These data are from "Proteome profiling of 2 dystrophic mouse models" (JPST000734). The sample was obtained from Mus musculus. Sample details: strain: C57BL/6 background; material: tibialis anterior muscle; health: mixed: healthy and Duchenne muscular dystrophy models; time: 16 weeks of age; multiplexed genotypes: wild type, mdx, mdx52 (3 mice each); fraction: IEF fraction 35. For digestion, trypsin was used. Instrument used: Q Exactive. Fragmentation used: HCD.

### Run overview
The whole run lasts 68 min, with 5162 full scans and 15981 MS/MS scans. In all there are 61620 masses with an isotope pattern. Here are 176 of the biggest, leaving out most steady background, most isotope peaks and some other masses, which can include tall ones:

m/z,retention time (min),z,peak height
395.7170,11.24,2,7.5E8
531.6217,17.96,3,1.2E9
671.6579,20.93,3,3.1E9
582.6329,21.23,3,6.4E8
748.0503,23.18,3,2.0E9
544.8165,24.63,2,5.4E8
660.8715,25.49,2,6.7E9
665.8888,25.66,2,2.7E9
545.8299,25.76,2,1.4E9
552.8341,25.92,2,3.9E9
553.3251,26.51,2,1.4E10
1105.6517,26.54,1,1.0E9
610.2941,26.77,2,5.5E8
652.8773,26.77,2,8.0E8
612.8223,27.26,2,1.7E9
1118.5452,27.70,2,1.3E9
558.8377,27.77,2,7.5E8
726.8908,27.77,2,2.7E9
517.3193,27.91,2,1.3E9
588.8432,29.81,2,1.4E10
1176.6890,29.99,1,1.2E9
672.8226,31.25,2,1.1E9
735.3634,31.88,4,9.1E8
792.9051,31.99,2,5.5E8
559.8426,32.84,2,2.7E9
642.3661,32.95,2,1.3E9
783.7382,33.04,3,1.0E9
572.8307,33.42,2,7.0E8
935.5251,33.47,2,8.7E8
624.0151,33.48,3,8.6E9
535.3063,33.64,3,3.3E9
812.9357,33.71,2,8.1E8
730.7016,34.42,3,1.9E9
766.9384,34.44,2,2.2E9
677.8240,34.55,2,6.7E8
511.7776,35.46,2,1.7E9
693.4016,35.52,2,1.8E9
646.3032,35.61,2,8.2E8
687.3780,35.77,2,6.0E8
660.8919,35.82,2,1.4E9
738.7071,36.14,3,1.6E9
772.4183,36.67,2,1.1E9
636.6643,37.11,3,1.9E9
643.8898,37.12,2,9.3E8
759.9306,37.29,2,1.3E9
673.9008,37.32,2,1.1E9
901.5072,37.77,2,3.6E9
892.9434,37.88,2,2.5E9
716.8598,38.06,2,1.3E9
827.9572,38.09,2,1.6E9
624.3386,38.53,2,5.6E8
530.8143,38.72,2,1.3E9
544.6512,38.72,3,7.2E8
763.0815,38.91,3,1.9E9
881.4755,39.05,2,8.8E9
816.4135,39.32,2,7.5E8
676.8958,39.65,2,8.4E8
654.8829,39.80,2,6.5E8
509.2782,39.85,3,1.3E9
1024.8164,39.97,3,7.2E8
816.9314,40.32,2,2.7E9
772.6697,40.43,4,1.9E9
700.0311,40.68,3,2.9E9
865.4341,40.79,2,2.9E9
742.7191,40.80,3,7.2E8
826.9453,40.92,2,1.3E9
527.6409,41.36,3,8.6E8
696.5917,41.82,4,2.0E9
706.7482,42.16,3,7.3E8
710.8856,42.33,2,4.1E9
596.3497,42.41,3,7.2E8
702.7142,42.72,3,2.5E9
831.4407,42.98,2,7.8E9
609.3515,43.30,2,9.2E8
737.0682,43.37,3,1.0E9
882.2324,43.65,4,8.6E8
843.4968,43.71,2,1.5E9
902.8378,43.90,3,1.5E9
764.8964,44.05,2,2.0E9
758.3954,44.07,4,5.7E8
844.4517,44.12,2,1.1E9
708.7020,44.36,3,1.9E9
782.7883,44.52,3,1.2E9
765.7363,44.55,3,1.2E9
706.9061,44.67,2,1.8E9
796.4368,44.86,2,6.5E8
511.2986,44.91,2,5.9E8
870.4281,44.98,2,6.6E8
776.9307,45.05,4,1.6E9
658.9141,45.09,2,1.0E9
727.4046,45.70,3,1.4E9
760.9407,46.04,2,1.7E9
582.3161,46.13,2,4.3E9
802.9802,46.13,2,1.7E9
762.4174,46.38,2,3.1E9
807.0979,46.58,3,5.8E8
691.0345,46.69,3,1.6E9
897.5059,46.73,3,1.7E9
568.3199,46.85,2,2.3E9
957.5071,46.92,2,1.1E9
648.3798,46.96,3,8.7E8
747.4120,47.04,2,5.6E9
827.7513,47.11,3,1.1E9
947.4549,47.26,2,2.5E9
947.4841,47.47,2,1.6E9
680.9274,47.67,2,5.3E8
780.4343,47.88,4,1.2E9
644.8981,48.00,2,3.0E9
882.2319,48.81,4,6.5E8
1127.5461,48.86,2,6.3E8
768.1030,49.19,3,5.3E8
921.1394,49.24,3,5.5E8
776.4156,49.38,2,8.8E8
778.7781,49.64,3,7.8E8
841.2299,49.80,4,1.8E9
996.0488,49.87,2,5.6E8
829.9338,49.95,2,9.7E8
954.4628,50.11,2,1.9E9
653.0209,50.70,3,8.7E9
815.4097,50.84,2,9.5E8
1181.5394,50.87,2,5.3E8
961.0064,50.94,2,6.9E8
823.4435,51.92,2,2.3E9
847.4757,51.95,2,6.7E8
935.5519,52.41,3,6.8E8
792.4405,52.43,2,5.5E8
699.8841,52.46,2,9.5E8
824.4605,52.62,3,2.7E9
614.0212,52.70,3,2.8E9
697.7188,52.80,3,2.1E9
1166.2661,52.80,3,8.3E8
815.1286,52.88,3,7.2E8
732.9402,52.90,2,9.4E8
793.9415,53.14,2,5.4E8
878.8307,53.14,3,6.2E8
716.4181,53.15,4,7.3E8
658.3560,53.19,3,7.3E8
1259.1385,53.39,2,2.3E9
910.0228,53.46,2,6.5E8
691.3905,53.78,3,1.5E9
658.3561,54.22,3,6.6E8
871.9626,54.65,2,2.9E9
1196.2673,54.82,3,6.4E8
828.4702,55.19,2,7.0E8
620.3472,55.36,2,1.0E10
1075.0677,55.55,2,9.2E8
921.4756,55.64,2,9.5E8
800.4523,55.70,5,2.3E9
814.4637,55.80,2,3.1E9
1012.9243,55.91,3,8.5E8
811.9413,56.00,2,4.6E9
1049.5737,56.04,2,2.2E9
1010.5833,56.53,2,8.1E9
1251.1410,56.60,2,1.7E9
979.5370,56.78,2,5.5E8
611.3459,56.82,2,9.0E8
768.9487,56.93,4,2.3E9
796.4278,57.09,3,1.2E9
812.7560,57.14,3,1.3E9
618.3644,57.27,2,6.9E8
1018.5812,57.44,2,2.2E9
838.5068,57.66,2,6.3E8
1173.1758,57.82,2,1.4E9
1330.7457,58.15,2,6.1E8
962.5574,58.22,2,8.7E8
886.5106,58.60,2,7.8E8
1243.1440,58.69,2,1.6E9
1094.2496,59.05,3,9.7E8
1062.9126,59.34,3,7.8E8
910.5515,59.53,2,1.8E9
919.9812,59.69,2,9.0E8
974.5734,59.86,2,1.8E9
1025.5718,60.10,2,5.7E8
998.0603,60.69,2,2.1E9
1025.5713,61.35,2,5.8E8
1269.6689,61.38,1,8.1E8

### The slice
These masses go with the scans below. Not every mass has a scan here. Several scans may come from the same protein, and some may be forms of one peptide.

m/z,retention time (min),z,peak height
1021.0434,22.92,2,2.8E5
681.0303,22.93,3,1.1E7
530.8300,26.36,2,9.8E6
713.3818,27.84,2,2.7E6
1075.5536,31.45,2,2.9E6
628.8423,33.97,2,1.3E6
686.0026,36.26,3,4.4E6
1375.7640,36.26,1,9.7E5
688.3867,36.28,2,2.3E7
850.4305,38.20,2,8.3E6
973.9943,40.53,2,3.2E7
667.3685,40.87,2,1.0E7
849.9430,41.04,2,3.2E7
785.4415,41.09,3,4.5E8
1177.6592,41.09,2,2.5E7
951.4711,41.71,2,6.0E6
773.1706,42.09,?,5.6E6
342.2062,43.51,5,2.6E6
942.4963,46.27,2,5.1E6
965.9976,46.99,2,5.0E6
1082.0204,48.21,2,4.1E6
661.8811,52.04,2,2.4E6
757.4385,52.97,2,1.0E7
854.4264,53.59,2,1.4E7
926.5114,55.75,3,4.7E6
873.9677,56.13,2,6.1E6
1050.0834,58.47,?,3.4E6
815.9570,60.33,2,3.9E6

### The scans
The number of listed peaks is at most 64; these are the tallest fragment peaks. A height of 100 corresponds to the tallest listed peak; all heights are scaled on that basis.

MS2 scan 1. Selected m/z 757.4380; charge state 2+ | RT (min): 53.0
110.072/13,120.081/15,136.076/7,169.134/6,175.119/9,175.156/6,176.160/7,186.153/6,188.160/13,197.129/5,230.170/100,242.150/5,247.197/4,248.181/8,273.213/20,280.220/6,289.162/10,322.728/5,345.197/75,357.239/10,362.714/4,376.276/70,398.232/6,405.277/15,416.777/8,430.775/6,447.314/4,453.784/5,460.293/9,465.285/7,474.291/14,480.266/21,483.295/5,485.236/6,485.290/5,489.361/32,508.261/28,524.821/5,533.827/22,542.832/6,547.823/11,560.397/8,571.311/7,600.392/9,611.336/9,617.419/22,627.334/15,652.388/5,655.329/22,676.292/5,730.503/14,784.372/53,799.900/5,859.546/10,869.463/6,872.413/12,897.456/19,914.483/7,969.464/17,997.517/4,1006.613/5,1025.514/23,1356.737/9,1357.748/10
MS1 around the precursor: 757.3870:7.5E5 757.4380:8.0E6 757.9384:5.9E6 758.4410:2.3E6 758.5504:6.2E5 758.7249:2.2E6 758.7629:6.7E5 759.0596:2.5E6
What each peak is: 120.081 imm(F) | 136.076 imm(Y) | 230.170 cleaved tag | 242.150 int. IQ | 345.197 b1 | 357.239 y4-NH3 2+ | 376.276 y1 | 480.266 a2 | 489.361 y2 | 508.261 b2 | 600.392 y3-NH3 | 617.419 y3 | 627.334 a3 | 655.329 b3 | 730.503 y4 | 784.372 b4 | 859.546 y5 | 869.463 a5 | 897.456 b5 | 997.517 a6 | 1006.613 y6 | 1025.514 b6
Putative peptide: [TMT6plex]-DYFEIQIK[TMT6plex] (confidence 99%)

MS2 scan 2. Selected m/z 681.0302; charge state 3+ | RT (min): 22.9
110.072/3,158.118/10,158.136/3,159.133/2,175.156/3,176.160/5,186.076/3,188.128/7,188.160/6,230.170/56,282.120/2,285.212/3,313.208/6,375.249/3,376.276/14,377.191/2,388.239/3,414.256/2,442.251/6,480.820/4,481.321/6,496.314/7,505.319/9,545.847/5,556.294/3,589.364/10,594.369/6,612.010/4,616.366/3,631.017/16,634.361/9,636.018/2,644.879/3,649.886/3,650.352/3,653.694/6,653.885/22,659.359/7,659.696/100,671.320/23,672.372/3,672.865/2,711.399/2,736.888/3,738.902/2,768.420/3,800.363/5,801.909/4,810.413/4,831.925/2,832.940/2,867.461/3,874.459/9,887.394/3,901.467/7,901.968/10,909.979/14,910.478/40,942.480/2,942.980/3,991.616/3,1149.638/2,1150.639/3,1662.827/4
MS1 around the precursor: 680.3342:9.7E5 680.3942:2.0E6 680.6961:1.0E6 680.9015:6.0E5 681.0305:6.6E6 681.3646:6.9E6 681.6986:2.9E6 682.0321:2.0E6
What each peak is: 230.170 cleaved tag | 376.276 y1 | 442.251 b2-CH4SO | 496.314 y4 2+ | 505.319 y2 | 545.847 y5 2+ | 556.294 b3-CH4SO | 589.364 y6 2+ | 634.361 y3 | 644.879 y7-H2O 2+ | 653.885 y7 2+ | 659.696 p-CH4SO 3+ | 671.320 b4-CH4SO | 711.399 y8 2+ | 768.420 y9 2+ | 800.363 b5-CH4SO | 832.940 y10 2+ | 887.394 b6-CH4SO | 991.616 y4
Putative peptide: [TMT6plex]-M[Oxidation]ENDESVK[TMT6plex]EEK[TMT6plex] (confidence 99%)

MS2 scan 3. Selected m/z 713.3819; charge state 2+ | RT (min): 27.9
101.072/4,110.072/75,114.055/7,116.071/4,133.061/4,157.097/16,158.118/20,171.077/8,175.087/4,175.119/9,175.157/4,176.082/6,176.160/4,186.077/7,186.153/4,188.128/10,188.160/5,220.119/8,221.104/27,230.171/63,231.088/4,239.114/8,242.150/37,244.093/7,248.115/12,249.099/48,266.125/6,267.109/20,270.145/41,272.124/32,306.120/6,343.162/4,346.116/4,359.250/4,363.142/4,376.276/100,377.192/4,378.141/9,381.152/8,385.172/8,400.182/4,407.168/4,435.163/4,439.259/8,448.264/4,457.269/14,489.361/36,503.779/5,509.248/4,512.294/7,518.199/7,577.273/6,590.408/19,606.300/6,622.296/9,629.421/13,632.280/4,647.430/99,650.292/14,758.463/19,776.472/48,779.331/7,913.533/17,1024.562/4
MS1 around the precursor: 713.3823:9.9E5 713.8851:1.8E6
What each peak is: 101.072 imm(Q) | 110.072 imm(H) | 114.055 b1 | 157.097 int. GV | 171.077 b2 | 230.171 cleaved tag | 239.114 int. HE-CO | 242.150 a3 | 244.093 int. DQ | 249.099 int. HE-H2O | 266.125 int. QH | 267.109 int. HE | 270.145 b3 | 272.124 int. GVD | 343.162 int. VDQ | 359.250 y1-NH3 | 376.276 y1 | 381.152 int. DQH | 385.172 b4 | 400.182 int. GVDQ | 448.264 y6-H2O 2+ | 457.269 y6 2+ | 489.361 y2 | 512.294 y7-H2O 2+ | 590.408 y3 | 622.296 a6 | 629.421 y4-H2O | 632.280 b6-H2O | 647.430 y4 | 650.292 b6 | 758.463 y5-H2O | 776.472 y5 | 779.331 b7 | 913.533 y6 | 1024.562 y7-NH3
Putative peptide: [Acetyl]-AGVDQHEGTIK[TMT6plex] (confidence 99%)

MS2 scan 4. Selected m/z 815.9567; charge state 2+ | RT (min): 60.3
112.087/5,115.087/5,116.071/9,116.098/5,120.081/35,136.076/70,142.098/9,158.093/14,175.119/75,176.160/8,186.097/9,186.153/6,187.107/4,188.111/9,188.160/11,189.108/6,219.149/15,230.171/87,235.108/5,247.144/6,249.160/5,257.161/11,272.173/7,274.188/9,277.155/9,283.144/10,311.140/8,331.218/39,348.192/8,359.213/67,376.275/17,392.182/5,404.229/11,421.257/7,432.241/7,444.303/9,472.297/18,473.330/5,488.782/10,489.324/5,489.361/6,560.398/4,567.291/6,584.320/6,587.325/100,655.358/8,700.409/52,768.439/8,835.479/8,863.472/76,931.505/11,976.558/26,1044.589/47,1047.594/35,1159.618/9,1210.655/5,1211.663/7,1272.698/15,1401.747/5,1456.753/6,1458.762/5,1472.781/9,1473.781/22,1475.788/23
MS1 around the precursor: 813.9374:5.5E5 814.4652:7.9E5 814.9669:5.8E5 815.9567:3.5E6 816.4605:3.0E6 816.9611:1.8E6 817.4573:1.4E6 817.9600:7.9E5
What each peak is: 112.087 imm(R-NH3) | 120.081 imm(F) | 136.076 imm(Y) | 158.093 y1-NH3 | 175.119 y1 | 219.149 int. FV-CO | 230.171 cleaved tag | 235.108 int. AY | 247.144 int. FV | 249.160 int. LY-CO | 257.161 y2-NH3 | 274.188 y2 | 277.155 int. LY | 283.144 int. YF-CO | 311.140 int. YF | 331.218 a1 | 348.192 int. YLA | 359.213 b1 | 392.182 int. DLY | 404.229 y3-NH3 | 421.257 y3 | 444.303 a2 | 472.297 b2 | 567.291 y4-NH3 | 584.320 y4 | 587.325 b3 | 655.358 y5 | 700.409 b4 | 768.439 y6 | 835.479 a5 | 863.472 b5 | 931.505 y7 | 976.558 b6 | 1044.589 y8 | 1047.594 b7 | 1159.618 y9 | 1210.655 b8 | 1211.663 b8 isotope | 1272.698 y10
Putative peptide: [TMT6plex]-ELDLYLAYFVR (confidence 99%)

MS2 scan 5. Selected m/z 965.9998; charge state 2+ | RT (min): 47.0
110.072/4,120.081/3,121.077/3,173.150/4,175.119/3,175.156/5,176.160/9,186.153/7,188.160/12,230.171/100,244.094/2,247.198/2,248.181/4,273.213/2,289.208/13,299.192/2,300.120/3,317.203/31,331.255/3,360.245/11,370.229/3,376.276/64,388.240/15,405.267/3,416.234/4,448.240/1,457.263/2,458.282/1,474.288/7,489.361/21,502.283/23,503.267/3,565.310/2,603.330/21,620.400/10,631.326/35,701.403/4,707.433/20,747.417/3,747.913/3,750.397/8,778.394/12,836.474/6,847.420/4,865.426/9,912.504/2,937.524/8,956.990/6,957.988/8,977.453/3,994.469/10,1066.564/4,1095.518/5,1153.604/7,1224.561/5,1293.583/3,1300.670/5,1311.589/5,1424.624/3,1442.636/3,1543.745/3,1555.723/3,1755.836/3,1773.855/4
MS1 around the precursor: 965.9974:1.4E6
What each peak is: 120.081 imm(F) | 230.171 cleaved tag | 244.094 int. NE | 289.208 a1 | 317.203 b1 | 360.245 a2 | 370.229 b2-H2O | 376.276 y1 | 388.240 b2 | 474.288 a3 | 489.361 y2 | 502.283 b3 | 603.330 a4 | 620.400 y3 | 631.326 b4 | 707.433 y4 | 750.397 a5 | 778.394 b5 | 836.474 y5 | 847.420 b6-H2O | 865.426 b6 | 937.524 y6 | 956.990 p-H2O 2+ | 994.469 b7 | 1066.564 y7 | 1095.518 b8 | 1153.604 y8 | 1224.561 b9 | 1293.583 b10-H2O | 1300.670 y9 | 1311.589 b10 | 1424.624 b11-H2O | 1442.636 b11 | 1543.745 y11 | 1555.723 b12
Putative peptide: [TMT6plex]-SANEFSETESMLK[TMT6plex] (confidence 99%)

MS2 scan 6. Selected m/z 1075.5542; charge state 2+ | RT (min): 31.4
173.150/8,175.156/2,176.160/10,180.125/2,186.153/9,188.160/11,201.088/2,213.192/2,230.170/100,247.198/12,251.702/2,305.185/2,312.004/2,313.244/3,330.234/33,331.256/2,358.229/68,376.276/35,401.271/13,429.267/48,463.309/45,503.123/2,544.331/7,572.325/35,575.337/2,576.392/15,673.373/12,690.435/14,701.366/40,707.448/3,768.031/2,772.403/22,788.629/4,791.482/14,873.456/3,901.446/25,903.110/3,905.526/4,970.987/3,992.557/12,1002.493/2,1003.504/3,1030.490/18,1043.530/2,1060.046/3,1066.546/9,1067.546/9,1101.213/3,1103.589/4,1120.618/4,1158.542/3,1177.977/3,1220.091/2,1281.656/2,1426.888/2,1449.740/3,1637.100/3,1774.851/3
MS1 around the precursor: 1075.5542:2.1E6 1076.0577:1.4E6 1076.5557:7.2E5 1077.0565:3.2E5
What each peak is: 201.088 int. EA | 230.170 cleaved tag | 330.234 a1 | 358.229 b1 | 376.276 y1 | 401.271 a2 | 429.267 b2 | 463.309 y2 | 544.331 a3 | 572.325 b3 | 576.392 y3 | 673.373 a4 | 690.435 y4 | 701.366 b4 | 772.403 b5 | 791.482 y5 | 873.456 a6 | 901.446 b6 | 905.526 y6 | 992.557 y7 | 1002.493 a7 | 1030.490 b7 | 1066.546 p-H2O 2+ | 1103.589 y8-NH3 | 1120.618 y8 | 1158.542 b8 | 1449.740 y11
Putative peptide: [TMT6plex]-QAE[Methyl]EAEEQSNTNLSK[TMT6plex] (confidence 90%)

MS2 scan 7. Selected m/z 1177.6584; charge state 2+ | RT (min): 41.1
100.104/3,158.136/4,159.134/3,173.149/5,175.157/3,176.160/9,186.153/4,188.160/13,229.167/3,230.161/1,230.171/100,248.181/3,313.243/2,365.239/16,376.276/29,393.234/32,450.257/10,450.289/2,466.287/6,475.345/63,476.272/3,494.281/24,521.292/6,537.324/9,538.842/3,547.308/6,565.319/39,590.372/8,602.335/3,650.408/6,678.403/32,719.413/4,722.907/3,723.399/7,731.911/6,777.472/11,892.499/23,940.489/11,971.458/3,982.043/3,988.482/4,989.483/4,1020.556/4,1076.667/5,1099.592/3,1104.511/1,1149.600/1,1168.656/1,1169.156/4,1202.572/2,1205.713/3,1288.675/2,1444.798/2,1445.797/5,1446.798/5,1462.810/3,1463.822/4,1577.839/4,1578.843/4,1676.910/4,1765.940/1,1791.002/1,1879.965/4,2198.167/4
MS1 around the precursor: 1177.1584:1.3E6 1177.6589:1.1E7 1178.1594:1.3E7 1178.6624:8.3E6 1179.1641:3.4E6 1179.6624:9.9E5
What each peak is: 230.171 cleaved tag | 365.239 a1 | 376.276 y1 | 393.234 b1 | 466.287 a2 | 475.345 y2 | 476.272 b2-H2O | 494.281 b2 | 537.324 a3 | 547.308 b3-H2O | 565.319 b3 | 590.372 y3 | 602.335 int. K[TMT6plex]ED | 650.408 a4 | 678.403 b4 | 719.413 y4 | 722.907 y8-H2O 2+ | 723.399 y8-NH3 2+ | 731.911 y8 2+ | 777.472 b5 | 892.499 b6 | 940.489 b12 2+ | 1020.556 b7 | 1076.667 y5 | 1149.600 b8 | 1168.656 p-H2O 2+ | 1169.156 p-H2O 2+ isotope | 1205.713 y6 | 1444.798 y8-H2O | 1445.797 y8-NH3 | 1446.798 y8-NH3 isotope | 1462.810 y8 | 1463.822 y8 isotope | 1577.839 y9 | 1578.843 y9 isotope | 1676.910 y10 | 1879.965 b12
Putative peptide: [TMT6plex]-YTALVDQEEK[TMT6plex]EDVK[TMT6plex] (confidence 99%)

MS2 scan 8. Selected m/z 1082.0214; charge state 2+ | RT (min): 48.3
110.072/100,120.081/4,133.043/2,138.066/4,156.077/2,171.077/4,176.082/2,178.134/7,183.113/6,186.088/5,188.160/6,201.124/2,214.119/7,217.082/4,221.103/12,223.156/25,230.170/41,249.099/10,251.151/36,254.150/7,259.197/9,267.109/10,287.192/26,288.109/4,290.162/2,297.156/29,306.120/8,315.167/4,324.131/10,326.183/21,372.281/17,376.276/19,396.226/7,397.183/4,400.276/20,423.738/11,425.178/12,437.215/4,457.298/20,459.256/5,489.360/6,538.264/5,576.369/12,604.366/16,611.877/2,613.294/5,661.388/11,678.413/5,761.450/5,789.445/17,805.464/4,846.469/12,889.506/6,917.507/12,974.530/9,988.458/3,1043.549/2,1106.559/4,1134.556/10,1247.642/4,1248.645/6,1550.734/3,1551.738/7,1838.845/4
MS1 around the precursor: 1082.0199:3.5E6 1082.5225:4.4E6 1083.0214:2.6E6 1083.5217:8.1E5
What each peak is: 110.072 imm(H) | 120.081 imm(F) | 133.043 imm(C(cam)) | 183.113 int. LS-H2O | 186.088 int. GQ | 201.124 int. LS | 217.082 int. TD | 223.156 int. HL-CO | 230.170 cleaved tag | 249.099 int. EH-H2O | 251.151 int. HL | 259.197 a1 | 267.109 int. EH | 287.192 b1 | 306.120 int. GEH-H2O | 324.131 int. GEH | 326.183 y3 | 372.281 a2 | 400.276 b2 | 425.178 int. TGEH | 437.215 y4-H2O | 457.298 b3 | 576.369 a4 | 604.366 b4 | 613.294 y6 | 661.388 b5 | 761.450 a6 | 789.445 b6 | 846.469 b7 | 889.506 a8 | 917.507 b8 | 974.530 b9 | 1106.559 a10 | 1134.556 b10 | 1247.642 b11 | 1248.645 b11 isotope
Putative peptide: [TMT6plex]-GIGFGQGAGC[Carbamidomethyl]LSTDTGEHLG (confidence 99%)

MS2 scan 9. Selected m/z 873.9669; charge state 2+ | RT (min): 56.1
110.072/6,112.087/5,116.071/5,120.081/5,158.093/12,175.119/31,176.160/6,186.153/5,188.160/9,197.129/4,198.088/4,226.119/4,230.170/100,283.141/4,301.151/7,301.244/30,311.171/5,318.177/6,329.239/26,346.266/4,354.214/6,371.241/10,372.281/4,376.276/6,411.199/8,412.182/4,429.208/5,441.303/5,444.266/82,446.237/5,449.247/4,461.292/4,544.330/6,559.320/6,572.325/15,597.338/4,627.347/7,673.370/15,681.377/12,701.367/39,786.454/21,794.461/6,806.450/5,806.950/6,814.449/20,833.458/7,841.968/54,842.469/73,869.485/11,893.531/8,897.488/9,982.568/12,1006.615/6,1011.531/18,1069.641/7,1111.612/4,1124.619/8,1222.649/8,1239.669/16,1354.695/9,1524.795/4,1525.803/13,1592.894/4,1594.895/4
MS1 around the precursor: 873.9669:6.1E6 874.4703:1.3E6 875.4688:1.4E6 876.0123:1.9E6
What each peak is: 112.087 imm(R-NH3) | 158.093 y1-NH3 | 175.119 y1 | 230.170 cleaved tag | 301.151 y2-NH3 | 301.244 a1 | 318.177 y2 | 329.239 b1 | 429.208 y3-NH3 | 444.266 b2 | 446.237 y3 | 544.330 a3 | 559.320 y4 | 572.325 b3 | 673.370 a4 | 701.367 b4 | 786.454 y6 | 814.449 b5 | 841.968 p-CH4SO 2+ | 842.469 p-CH4SO 2+ isotope | 869.485 y7-CH4SO | 897.488 b6-CH4SO | 982.568 y8-CH4SO | 1011.531 b7-CH4SO | 1111.612 y9-CH4SO | 1124.619 b8-CH4SO | 1239.669 y10-CH4SO | 1354.695 y11-CH4SO
Putative peptide: [TMT6plex]-VDQEIM[Oxidation]NIIQE[Methyl]R (confidence 90%)

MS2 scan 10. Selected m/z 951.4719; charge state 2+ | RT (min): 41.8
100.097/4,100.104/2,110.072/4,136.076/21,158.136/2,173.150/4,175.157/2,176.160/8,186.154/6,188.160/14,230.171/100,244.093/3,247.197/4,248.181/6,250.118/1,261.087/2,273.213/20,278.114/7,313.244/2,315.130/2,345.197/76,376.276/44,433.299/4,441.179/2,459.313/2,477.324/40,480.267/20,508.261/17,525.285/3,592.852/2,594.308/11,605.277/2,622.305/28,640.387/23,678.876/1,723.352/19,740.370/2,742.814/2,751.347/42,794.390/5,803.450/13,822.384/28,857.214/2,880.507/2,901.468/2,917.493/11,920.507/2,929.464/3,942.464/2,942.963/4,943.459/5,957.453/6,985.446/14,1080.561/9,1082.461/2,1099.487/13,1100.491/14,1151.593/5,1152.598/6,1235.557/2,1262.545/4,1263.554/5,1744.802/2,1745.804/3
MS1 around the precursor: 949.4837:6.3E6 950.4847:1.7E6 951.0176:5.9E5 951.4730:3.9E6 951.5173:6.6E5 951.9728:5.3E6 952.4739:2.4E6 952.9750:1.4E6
What each peak is: 136.076 imm(Y) | 230.171 cleaved tag | 244.093 int. NE | 250.118 int. YN-CO | 278.114 int. YN | 315.130 int. NEA | 345.197 b1 | 376.276 y1 | 441.179 int. YNY | 459.313 y2-H2O | 477.324 y2 | 480.267 a2 | 508.261 b2 | 594.308 a3 | 605.277 b3-NH3 | 622.305 b3 | 640.387 y3 | 723.352 a4 | 751.347 b4 | 794.390 a5 | 803.450 y4 | 822.384 b5 | 917.493 y5 | 942.464 p-H2O 2+ | 942.963 p-NH3 2+ | 943.459 p-NH3 2+ isotope | 957.453 a6 | 985.446 b6 | 1080.561 y6 | 1082.461 b7-NH3 | 1099.487 b7 | 1100.491 b7 isotope | 1151.593 y7 | 1152.598 y7 isotope | 1262.545 b8 | 1263.554 b8 isotope
Putative peptide: [TMT6plex]-DYNEAYNYYTK[TMT6plex] (confidence 99%)

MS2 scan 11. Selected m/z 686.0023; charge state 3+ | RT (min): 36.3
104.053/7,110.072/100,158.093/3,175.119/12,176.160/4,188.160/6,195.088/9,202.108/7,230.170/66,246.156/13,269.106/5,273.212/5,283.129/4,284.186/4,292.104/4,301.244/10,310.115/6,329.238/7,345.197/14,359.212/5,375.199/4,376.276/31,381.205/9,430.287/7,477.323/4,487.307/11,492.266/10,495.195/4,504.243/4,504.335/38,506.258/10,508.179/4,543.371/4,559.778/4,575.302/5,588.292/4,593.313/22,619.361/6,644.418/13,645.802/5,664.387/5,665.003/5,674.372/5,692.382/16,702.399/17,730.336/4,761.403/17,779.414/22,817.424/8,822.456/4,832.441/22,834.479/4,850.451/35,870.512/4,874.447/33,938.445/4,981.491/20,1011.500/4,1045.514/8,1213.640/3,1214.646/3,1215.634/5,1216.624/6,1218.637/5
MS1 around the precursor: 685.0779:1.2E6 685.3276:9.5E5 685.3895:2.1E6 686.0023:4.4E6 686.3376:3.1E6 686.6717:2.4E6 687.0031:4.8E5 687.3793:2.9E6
What each peak is: 104.053 imm(M) | 110.072 imm(H) | 195.088 int. HG | 230.170 cleaved tag | 269.106 int. MH | 310.115 int. HGD | 345.197 b1 | 376.276 y1 | 487.307 y2-NH3 | 492.266 b2 | 504.335 y2 | 559.778 b8 2+ | 575.302 b3-H2O | 588.292 b9 2+ | 593.313 b3 | 619.361 y3 | 645.802 b10 2+ | 664.387 a4 | 674.372 b4-H2O | 692.382 b4 | 702.399 y4-CH4SO | 761.403 b5-H2O | 779.414 b5 | 817.424 y5-CH4SO | 822.456 a6 | 832.441 b6-H2O | 850.451 b6 | 874.447 y6-CH4SO | 938.445 y6 | 981.491 b7 | 1011.500 y7-CH4SO
Putative peptide: [TMT6plex]-DFTVSAMHGDM[Oxidation]DQK[TMT6plex] (confidence 99%)

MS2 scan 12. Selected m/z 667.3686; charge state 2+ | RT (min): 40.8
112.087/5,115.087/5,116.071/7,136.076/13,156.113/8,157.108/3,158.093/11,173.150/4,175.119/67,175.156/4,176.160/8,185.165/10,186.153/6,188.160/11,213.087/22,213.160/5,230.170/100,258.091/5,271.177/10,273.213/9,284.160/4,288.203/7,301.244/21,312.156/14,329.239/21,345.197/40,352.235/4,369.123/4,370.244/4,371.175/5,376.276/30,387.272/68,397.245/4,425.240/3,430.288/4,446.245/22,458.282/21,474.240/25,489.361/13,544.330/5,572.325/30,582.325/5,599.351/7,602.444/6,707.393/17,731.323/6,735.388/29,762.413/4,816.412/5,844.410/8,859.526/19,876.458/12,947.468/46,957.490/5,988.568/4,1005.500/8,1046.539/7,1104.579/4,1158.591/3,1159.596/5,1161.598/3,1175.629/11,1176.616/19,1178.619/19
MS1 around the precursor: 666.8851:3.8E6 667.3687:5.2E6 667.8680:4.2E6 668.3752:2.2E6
What each peak is: 112.087 imm(R-NH3) | 136.076 imm(Y) | 157.108 y1-H2O | 158.093 y1-NH3 | 175.119 y1 | 185.165 int. VI-CO | 213.087 int. PD | 213.160 int. VI | 230.170 cleaved tag | 271.177 y2-NH3 | 288.203 y2 | 301.244 a1 | 312.156 int. PDV | 329.239 b1 | 370.244 y3-NH3 | 387.272 y3 | 425.240 int. PDVI | 430.288 a2 | 458.282 b2 | 544.330 a3 | 572.325 b3 | 582.325 y5-NH3 | 599.351 y5 | 707.393 a4 | 735.388 b4 | 762.413 y6 | 876.458 y7 | 947.468 b6 | 1005.500 y8 | 1046.539 b7
Putative peptide: [TMT6plex]-VENYPDVIR (confidence 99%)
Another precursor seems to contribute: [TMT6plex]-DEPC[Carbamidomethyl]LLK[TMT6plex], charge 2, m/z 666.89; its peaks: 376.276 y1 | 474.240 b2 | 489.361 y2 | 602.444 y3 | 731.323 b4 | 844.410 b5 | 859.526 y5 | 957.490 b6 | 988.568 y6

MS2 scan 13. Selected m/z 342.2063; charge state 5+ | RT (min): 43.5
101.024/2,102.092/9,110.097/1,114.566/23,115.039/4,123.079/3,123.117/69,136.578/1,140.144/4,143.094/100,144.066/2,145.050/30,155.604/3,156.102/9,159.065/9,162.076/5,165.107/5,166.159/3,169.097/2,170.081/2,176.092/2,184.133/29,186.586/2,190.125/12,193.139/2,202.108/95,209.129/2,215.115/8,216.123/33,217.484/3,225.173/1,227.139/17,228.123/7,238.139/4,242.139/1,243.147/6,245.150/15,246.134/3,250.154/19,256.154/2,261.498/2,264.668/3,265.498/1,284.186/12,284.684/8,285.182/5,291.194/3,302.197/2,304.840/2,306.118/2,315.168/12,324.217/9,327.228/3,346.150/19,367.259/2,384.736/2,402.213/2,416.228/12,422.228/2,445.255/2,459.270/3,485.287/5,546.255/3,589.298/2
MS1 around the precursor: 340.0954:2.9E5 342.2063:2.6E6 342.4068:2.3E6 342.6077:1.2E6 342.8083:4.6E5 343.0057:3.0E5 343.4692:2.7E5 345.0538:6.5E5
What each peak is: none made
Putative peptide: unknown

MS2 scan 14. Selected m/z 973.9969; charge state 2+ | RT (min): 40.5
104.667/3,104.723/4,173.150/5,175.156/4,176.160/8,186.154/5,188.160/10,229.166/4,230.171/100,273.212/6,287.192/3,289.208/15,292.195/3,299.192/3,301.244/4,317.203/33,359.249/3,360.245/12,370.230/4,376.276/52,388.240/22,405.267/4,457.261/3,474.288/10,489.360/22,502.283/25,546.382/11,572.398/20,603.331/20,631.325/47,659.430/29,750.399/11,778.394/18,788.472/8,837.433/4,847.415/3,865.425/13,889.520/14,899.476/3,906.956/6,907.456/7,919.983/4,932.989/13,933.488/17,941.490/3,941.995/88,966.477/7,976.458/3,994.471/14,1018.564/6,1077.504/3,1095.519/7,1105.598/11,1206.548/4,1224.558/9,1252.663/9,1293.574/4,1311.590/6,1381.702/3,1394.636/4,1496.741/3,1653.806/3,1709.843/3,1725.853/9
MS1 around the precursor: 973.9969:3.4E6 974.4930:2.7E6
Against scan 5, the neutral mass is about 15.99 Da heavier. Recurring here: that scan's b5, b6, b7, b8, b9, b10, y1 and y2.
What each peak is: 230.171 cleaved tag | 289.208 a1 | 317.203 b1 | 359.249 y1-NH3 | 360.245 a2 | 370.230 b2-H2O | 376.276 y1 | 388.240 b2 | 474.288 a3 | 489.360 y2 | 502.283 b3 | 572.398 y3-CH4SO | 603.331 a4 | 631.325 b4 | 659.430 y4-CH4SO | 750.399 a5 | 778.394 b5 | 788.472 y5-CH4SO | 837.433 a6 | 847.415 b6-H2O | 865.425 b6 | 889.520 y6-CH4SO | 941.995 p-CH4SO 2+ | 966.477 a7 | 976.458 b7-H2O | 994.471 b7 | 1018.564 y7-CH4SO | 1077.504 b8-H2O | 1095.519 b8 | 1105.598 y8-CH4SO | 1206.548 b9-H2O | 1224.558 b9 | 1252.663 y9-CH4SO | 1293.574 b10-H2O | 1311.590 b10 | 1381.702 y10-CH4SO | 1394.636 b11-CH4SO
Putative peptide: [TMT6plex]-SANEFSETESM[Oxidation]LK[TMT6plex] (confidence 99%)

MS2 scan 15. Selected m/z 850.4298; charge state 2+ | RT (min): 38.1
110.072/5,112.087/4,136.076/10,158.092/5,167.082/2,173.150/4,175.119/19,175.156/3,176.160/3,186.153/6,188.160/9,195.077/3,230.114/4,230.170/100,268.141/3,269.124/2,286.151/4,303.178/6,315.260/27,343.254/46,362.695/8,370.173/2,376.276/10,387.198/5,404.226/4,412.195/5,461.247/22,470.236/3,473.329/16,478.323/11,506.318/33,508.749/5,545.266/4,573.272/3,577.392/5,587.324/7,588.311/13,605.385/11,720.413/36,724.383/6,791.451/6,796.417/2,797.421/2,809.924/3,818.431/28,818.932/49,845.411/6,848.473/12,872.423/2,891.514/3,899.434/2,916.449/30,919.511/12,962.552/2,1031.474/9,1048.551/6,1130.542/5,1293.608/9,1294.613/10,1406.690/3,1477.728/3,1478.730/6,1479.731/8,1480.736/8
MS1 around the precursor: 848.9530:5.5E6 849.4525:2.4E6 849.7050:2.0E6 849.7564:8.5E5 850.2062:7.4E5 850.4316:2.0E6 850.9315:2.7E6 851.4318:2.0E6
What each peak is: 112.087 imm(R-NH3) | 136.076 imm(Y) | 158.092 y1-NH3 | 175.119 y1 | 230.170 cleaved tag | 286.151 y2-NH3 | 303.178 y2 | 315.260 a1 | 343.254 b1 | 387.198 y3-NH3 | 404.226 y3 | 478.323 a2 | 506.318 b2 | 577.392 a3 | 588.311 y5-CH4SO | 605.385 b3 | 720.413 b4 | 791.451 b5 | 818.431 p-CH4SO 2+ | 818.932 p-CH4SO 2+ isotope | 845.411 y8-CH4SO | 848.473 b6 | 891.514 a7 | 916.449 y9-CH4SO | 919.511 b7 | 1031.474 y10-CH4SO | 1048.551 b8 | 1130.542 y11-CH4SO | 1293.608 y12-CH4SO | 1294.613 y12-CH4SO isotope
Putative peptide: [TMT6plex]-LYVDAGAETM[Oxidation]TQR (confidence 99%)

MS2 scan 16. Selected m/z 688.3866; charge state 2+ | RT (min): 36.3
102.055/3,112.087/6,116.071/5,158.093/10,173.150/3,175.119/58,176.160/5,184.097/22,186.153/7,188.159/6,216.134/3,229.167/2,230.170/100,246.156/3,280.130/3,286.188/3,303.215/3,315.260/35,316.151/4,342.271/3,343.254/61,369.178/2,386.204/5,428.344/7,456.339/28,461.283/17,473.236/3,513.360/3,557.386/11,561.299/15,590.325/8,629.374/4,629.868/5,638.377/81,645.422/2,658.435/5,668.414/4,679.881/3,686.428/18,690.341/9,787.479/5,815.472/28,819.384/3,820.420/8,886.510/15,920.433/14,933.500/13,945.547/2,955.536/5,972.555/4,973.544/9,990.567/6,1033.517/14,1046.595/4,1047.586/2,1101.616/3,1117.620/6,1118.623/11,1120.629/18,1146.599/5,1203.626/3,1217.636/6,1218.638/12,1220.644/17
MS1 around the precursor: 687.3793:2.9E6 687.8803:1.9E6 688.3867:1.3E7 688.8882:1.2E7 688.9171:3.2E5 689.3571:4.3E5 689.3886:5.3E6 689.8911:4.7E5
What each peak is: 102.055 imm(E) | 112.087 imm(R-NH3) | 158.093 y1-NH3 | 175.119 y1 | 230.170 cleaved tag | 315.260 a1 | 316.151 int. SK[Succinyl] | 343.254 b1 | 386.204 y2-NH3 | 428.344 a2 | 456.339 b2 | 473.236 y3-NH3 | 557.386 b3 | 561.299 y4 | 658.435 a4 | 668.414 b4-H2O | 686.428 b4 | 690.341 y5 | 787.479 a5 | 815.472 b5 | 819.384 y6 | 886.510 b6 | 920.433 y7 | 945.547 a7 | 955.536 b7-H2O | 973.544 b7 | 1033.517 y8
Putative peptide: [TMT6plex]-LITEEASK[Succinyl]R (confidence 90%)

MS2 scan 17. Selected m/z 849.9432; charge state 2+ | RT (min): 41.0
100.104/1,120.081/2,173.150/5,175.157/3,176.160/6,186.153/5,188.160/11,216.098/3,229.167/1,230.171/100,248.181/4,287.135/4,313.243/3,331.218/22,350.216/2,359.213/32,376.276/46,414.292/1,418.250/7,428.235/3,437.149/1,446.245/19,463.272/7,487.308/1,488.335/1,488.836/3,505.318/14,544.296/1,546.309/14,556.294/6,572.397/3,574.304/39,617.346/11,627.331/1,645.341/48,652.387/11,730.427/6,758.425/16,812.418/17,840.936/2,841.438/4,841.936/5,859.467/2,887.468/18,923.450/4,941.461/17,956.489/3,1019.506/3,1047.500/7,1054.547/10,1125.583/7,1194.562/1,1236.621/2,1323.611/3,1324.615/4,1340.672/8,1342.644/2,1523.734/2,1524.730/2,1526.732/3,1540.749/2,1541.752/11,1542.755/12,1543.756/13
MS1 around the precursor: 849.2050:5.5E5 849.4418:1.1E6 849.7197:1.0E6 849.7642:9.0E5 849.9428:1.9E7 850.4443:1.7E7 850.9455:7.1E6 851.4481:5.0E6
What each peak is: 120.081 imm(F) | 216.098 int. SQ | 230.171 cleaved tag | 287.135 int. SQA | 331.218 a1 | 359.213 b1 | 376.276 y1 | 418.250 a2 | 428.235 b2-H2O | 437.149 int. EC[Carbamidomethyl]F | 446.245 b2 | 487.308 y2-H2O | 505.318 y2 | 546.309 a3 | 556.294 b3-H2O | 574.304 b3 | 617.346 a4 | 645.341 b4 | 652.387 y3 | 730.427 a5 | 758.425 b5 | 812.418 y4 | 840.936 p-H2O 2+ | 841.438 p-H2O 2+ isotope | 841.936 p-H2O 2+ 2nd isotope | 887.468 b6 | 923.450 y5-H2O | 941.461 y5 | 1019.506 a7 | 1047.500 b7 | 1054.547 y6 | 1125.583 y7 | 1194.562 b8 | 1236.621 y8-NH3 | 1323.611 b9 | 1324.615 b9 isotope | 1340.672 y9
Putative peptide: [TMT6plex]-ESQAIEC[Carbamidomethyl]FEK[TMT6plex] (confidence 99%)

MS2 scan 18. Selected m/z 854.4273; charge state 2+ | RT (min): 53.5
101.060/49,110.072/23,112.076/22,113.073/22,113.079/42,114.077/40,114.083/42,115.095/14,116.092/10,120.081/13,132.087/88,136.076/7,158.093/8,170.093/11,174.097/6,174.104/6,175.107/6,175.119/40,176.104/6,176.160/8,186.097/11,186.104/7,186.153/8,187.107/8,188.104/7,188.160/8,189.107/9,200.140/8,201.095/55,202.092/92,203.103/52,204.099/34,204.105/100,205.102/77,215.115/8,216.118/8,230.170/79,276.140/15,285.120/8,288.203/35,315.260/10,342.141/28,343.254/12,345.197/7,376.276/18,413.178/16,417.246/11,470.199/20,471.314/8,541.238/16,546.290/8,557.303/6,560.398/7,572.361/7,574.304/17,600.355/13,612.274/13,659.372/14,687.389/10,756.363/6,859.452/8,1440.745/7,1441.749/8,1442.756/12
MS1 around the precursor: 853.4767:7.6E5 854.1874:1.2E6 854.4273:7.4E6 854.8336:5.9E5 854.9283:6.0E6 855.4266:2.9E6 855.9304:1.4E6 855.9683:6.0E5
What each peak is: none made
Putative peptide: unidentified

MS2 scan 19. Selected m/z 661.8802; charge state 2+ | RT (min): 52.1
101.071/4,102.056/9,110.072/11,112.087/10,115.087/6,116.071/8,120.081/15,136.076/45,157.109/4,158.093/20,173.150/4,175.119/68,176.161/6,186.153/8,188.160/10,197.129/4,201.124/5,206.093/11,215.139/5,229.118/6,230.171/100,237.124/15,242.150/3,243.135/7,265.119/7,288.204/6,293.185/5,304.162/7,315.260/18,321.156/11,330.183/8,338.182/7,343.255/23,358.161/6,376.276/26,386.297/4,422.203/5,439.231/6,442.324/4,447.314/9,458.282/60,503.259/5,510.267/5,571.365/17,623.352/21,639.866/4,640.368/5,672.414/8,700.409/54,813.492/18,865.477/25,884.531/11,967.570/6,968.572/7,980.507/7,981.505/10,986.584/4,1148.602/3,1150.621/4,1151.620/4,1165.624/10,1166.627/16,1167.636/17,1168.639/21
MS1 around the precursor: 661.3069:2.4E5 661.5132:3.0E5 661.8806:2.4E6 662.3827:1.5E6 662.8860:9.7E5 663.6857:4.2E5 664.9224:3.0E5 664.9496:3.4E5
What each peak is: 102.056 imm(E) | 112.087 imm(R-NH3) | 136.076 imm(Y) | 157.109 y1-H2O | 158.093 y1-NH3 | 175.119 y1 | 201.124 int. DI-CO | 215.139 int. IE-CO | 229.118 int. DI | 230.171 cleaved tag | 237.124 int. TY-CO | 243.135 int. IE | 265.119 int. TY | 315.260 a1 | 321.156 y2-NH3 | 338.182 y2 | 343.255 b1 | 358.161 int. DIE | 422.203 y3-NH3 | 439.231 y3 | 458.282 b2 | 510.267 y4 | 571.365 b3 | 623.352 y5 | 672.414 a4 | 700.409 b4 | 813.492 b5 | 865.477 y7 | 884.531 b6 | 967.570 b7-H2O | 968.572 b7-H2O isotope | 980.507 y8
Putative peptide: [TMT6plex]-LDIEIATYR (confidence 50%); [TMT6plex]-LDLEIATYR (confidence 50%)

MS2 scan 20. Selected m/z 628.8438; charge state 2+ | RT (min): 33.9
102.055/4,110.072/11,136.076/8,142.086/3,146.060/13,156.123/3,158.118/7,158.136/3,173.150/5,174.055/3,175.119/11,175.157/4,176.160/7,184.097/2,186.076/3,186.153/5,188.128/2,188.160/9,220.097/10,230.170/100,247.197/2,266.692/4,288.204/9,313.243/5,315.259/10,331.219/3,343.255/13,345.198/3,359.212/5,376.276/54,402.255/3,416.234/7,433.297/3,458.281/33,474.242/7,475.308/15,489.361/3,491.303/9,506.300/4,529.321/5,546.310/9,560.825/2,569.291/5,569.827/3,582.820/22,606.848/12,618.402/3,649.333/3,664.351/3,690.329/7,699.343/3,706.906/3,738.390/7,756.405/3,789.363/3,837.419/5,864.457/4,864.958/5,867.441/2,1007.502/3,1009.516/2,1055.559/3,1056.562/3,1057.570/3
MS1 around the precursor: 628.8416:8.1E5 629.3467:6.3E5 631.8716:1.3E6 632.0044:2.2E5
What each peak is: none made
Putative peptide: no confident match

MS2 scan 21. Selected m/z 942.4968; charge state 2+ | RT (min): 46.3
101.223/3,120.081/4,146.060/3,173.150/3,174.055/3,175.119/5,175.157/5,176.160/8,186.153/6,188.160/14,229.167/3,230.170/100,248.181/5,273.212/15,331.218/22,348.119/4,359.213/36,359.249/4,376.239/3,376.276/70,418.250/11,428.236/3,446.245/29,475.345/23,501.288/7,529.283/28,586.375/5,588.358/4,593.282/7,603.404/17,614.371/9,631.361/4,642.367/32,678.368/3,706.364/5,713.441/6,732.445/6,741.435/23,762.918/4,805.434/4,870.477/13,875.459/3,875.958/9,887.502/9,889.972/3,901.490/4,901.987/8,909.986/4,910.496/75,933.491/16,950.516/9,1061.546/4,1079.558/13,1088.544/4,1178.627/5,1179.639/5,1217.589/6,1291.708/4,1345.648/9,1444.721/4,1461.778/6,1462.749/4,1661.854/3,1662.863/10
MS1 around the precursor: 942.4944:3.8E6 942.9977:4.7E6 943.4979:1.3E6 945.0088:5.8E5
What each peak is: 230.170 cleaved tag | 331.218 a1 | 359.213 b1 | 359.249 y1-NH3 | 376.276 y1 | 418.250 a2 | 428.236 b2-H2O | 446.245 b2 | 475.345 y2 | 529.283 b3-CH4SO | 586.375 y3-NH3 | 593.282 b3 | 603.404 y3 | 642.367 b4-CH4SO | 678.368 a4 | 706.364 b4 | 732.445 y4 | 741.435 b5-CH4SO | 805.434 b5 | 870.477 b6-CH4SO | 910.496 p-CH4SO 2+ | 933.491 p-H2O 2+ | 950.516 y5 | 1061.546 y6-H2O | 1079.558 y6 | 1088.544 b7-CH4SO | 1178.627 y7 | 1179.639 y7 isotope | 1217.589 b8-CH4SO | 1291.708 y8 | 1345.648 b9-CH4SO | 1444.721 b10-CH4SO | 1461.778 y10-CH4SO
Putative peptide: [TMT6plex]-ESM[Oxidation]LVEW[Dioxidation]EQVK[TMT6plex] (confidence 90%)

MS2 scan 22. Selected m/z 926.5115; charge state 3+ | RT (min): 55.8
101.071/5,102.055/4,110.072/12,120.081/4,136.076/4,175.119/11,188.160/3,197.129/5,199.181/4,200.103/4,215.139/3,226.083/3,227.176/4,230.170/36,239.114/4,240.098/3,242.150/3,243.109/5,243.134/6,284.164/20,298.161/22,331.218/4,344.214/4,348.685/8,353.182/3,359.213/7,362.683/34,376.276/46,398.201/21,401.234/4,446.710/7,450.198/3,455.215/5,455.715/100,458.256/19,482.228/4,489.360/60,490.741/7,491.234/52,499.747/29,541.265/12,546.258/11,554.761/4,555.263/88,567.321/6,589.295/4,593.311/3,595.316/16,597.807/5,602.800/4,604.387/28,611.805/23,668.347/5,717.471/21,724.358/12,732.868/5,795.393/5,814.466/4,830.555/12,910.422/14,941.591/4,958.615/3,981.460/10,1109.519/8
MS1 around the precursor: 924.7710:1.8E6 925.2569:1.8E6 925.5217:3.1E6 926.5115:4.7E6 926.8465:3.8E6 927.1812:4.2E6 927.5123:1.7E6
What each peak is: 101.071 imm(Q) | 102.055 imm(E) | 110.072 imm(H) | 199.181 int. IL-CO | 200.103 int. AQ | 215.139 int. LE-CO | 227.176 int. IL | 230.170 cleaved tag | 242.150 int. QI | 243.109 int. NQ | 243.134 int. LE | 298.161 b4 2+ | 344.214 b1 | 362.683 b5 2+ | 376.276 y1 | 398.201 b6 2+ | 401.234 b2 | 446.710 b7-H2O 2+ | 455.715 b7 2+ | 458.256 b3 | 482.228 b8-H2O 2+ | 489.360 y2 | 491.234 b8 2+ | 546.258 b9-H2O 2+ | 555.263 b9 2+ | 567.321 a4 | 595.316 b4 | 602.800 b10-H2O 2+ | 604.387 y3 | 611.805 b10 2+ | 668.347 b11 2+ | 717.471 y4 | 724.358 b5 | 732.868 b12 2+ | 795.393 b6 | 830.555 y5 | 910.422 b7 | 941.591 y6-NH3 | 958.615 y6 | 981.460 b8 | 1109.519 b9
Putative peptide: [TMT6plex]-NGGHEADAQILELNQQLLDLK[TMT6plex] (confidence 99%)

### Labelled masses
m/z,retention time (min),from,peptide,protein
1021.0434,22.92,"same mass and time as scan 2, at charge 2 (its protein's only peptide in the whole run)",[TMT6plex]-M[Oxidation]ENDESVK[TMT6plex]EEK[TMT6plex],Myef2 (rests on one peptide)
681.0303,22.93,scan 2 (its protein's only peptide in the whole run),[TMT6plex]-M[Oxidation]ENDESVK[TMT6plex]EEK[TMT6plex],Myef2 (rests on one peptide)
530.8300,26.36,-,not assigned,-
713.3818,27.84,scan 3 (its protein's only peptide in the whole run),[Acetyl]-AGVDQHEGTIK[TMT6plex],Abhd14b (rests on one peptide)
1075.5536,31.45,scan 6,[TMT6plex]-QAE[Methyl]EAEEQSNTNLSK[TMT6plex],Myh2
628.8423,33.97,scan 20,not assigned,-
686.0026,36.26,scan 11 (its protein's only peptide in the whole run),[TMT6plex]-DFTVSAMHGDM[Oxidation]DQK[TMT6plex],Eif4a1 (rests on one peptide)
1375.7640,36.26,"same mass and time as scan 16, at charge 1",[TMT6plex]-LITEEASK[Succinyl]R,Idh3a
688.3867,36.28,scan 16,[TMT6plex]-LITEEASK[Succinyl]R,Idh3a
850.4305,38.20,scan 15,[TMT6plex]-LYVDAGAETM[Oxidation]TQR,Ak1
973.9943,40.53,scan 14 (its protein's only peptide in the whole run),[TMT6plex]-SANEFSETESM[Oxidation]LK[TMT6plex],Lta4h (rests on one peptide)
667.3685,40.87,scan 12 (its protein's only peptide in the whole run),[TMT6plex]-VENYPDVIR,Xpo7 (rests on one peptide)
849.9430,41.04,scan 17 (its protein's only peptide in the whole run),[TMT6plex]-ESQAIEC[Carbamidomethyl]FEK[TMT6plex],Alpk3 (rests on one peptide)
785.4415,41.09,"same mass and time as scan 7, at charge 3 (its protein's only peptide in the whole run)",[TMT6plex]-YTALVDQEEK[TMT6plex]EDVK[TMT6plex],Atp5pd (rests on one peptide)
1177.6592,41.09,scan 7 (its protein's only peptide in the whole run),[TMT6plex]-YTALVDQEEK[TMT6plex]EDVK[TMT6plex],Atp5pd (rests on one peptide)
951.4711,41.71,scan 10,[TMT6plex]-DYNEAYNYYTK[TMT6plex],Dnajc7
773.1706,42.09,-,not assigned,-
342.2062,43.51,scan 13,not assigned,-
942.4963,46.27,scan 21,[TMT6plex]-ESM[Oxidation]LVEW[Dioxidation]EQVK[TMT6plex],Nup93
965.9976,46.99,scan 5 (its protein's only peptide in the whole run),[TMT6plex]-SANEFSETESMLK[TMT6plex],Lta4h (rests on one peptide)
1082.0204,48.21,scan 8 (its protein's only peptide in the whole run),[TMT6plex]-GIGFGQGAGC[Carbamidomethyl]LSTDTGEHLG,Csrp3 (rests on one peptide)
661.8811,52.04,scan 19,[TMT6plex]-LDIEIATYR (I or L uncertain),Vim (or a close relative)
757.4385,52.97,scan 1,[TMT6plex]-DYFEIQIK[TMT6plex],Rnf14
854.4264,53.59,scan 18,not assigned,-
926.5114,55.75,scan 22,[TMT6plex]-NGGHEADAQILELNQQLLDLK[TMT6plex],Mapre3
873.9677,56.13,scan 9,[TMT6plex]-VDQEIM[Oxidation]NIIQE[Methyl]R,Ndufb10
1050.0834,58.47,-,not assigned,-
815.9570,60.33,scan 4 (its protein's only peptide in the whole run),[TMT6plex]-ELDLYLAYFVR,Nfic (rests on one peptide)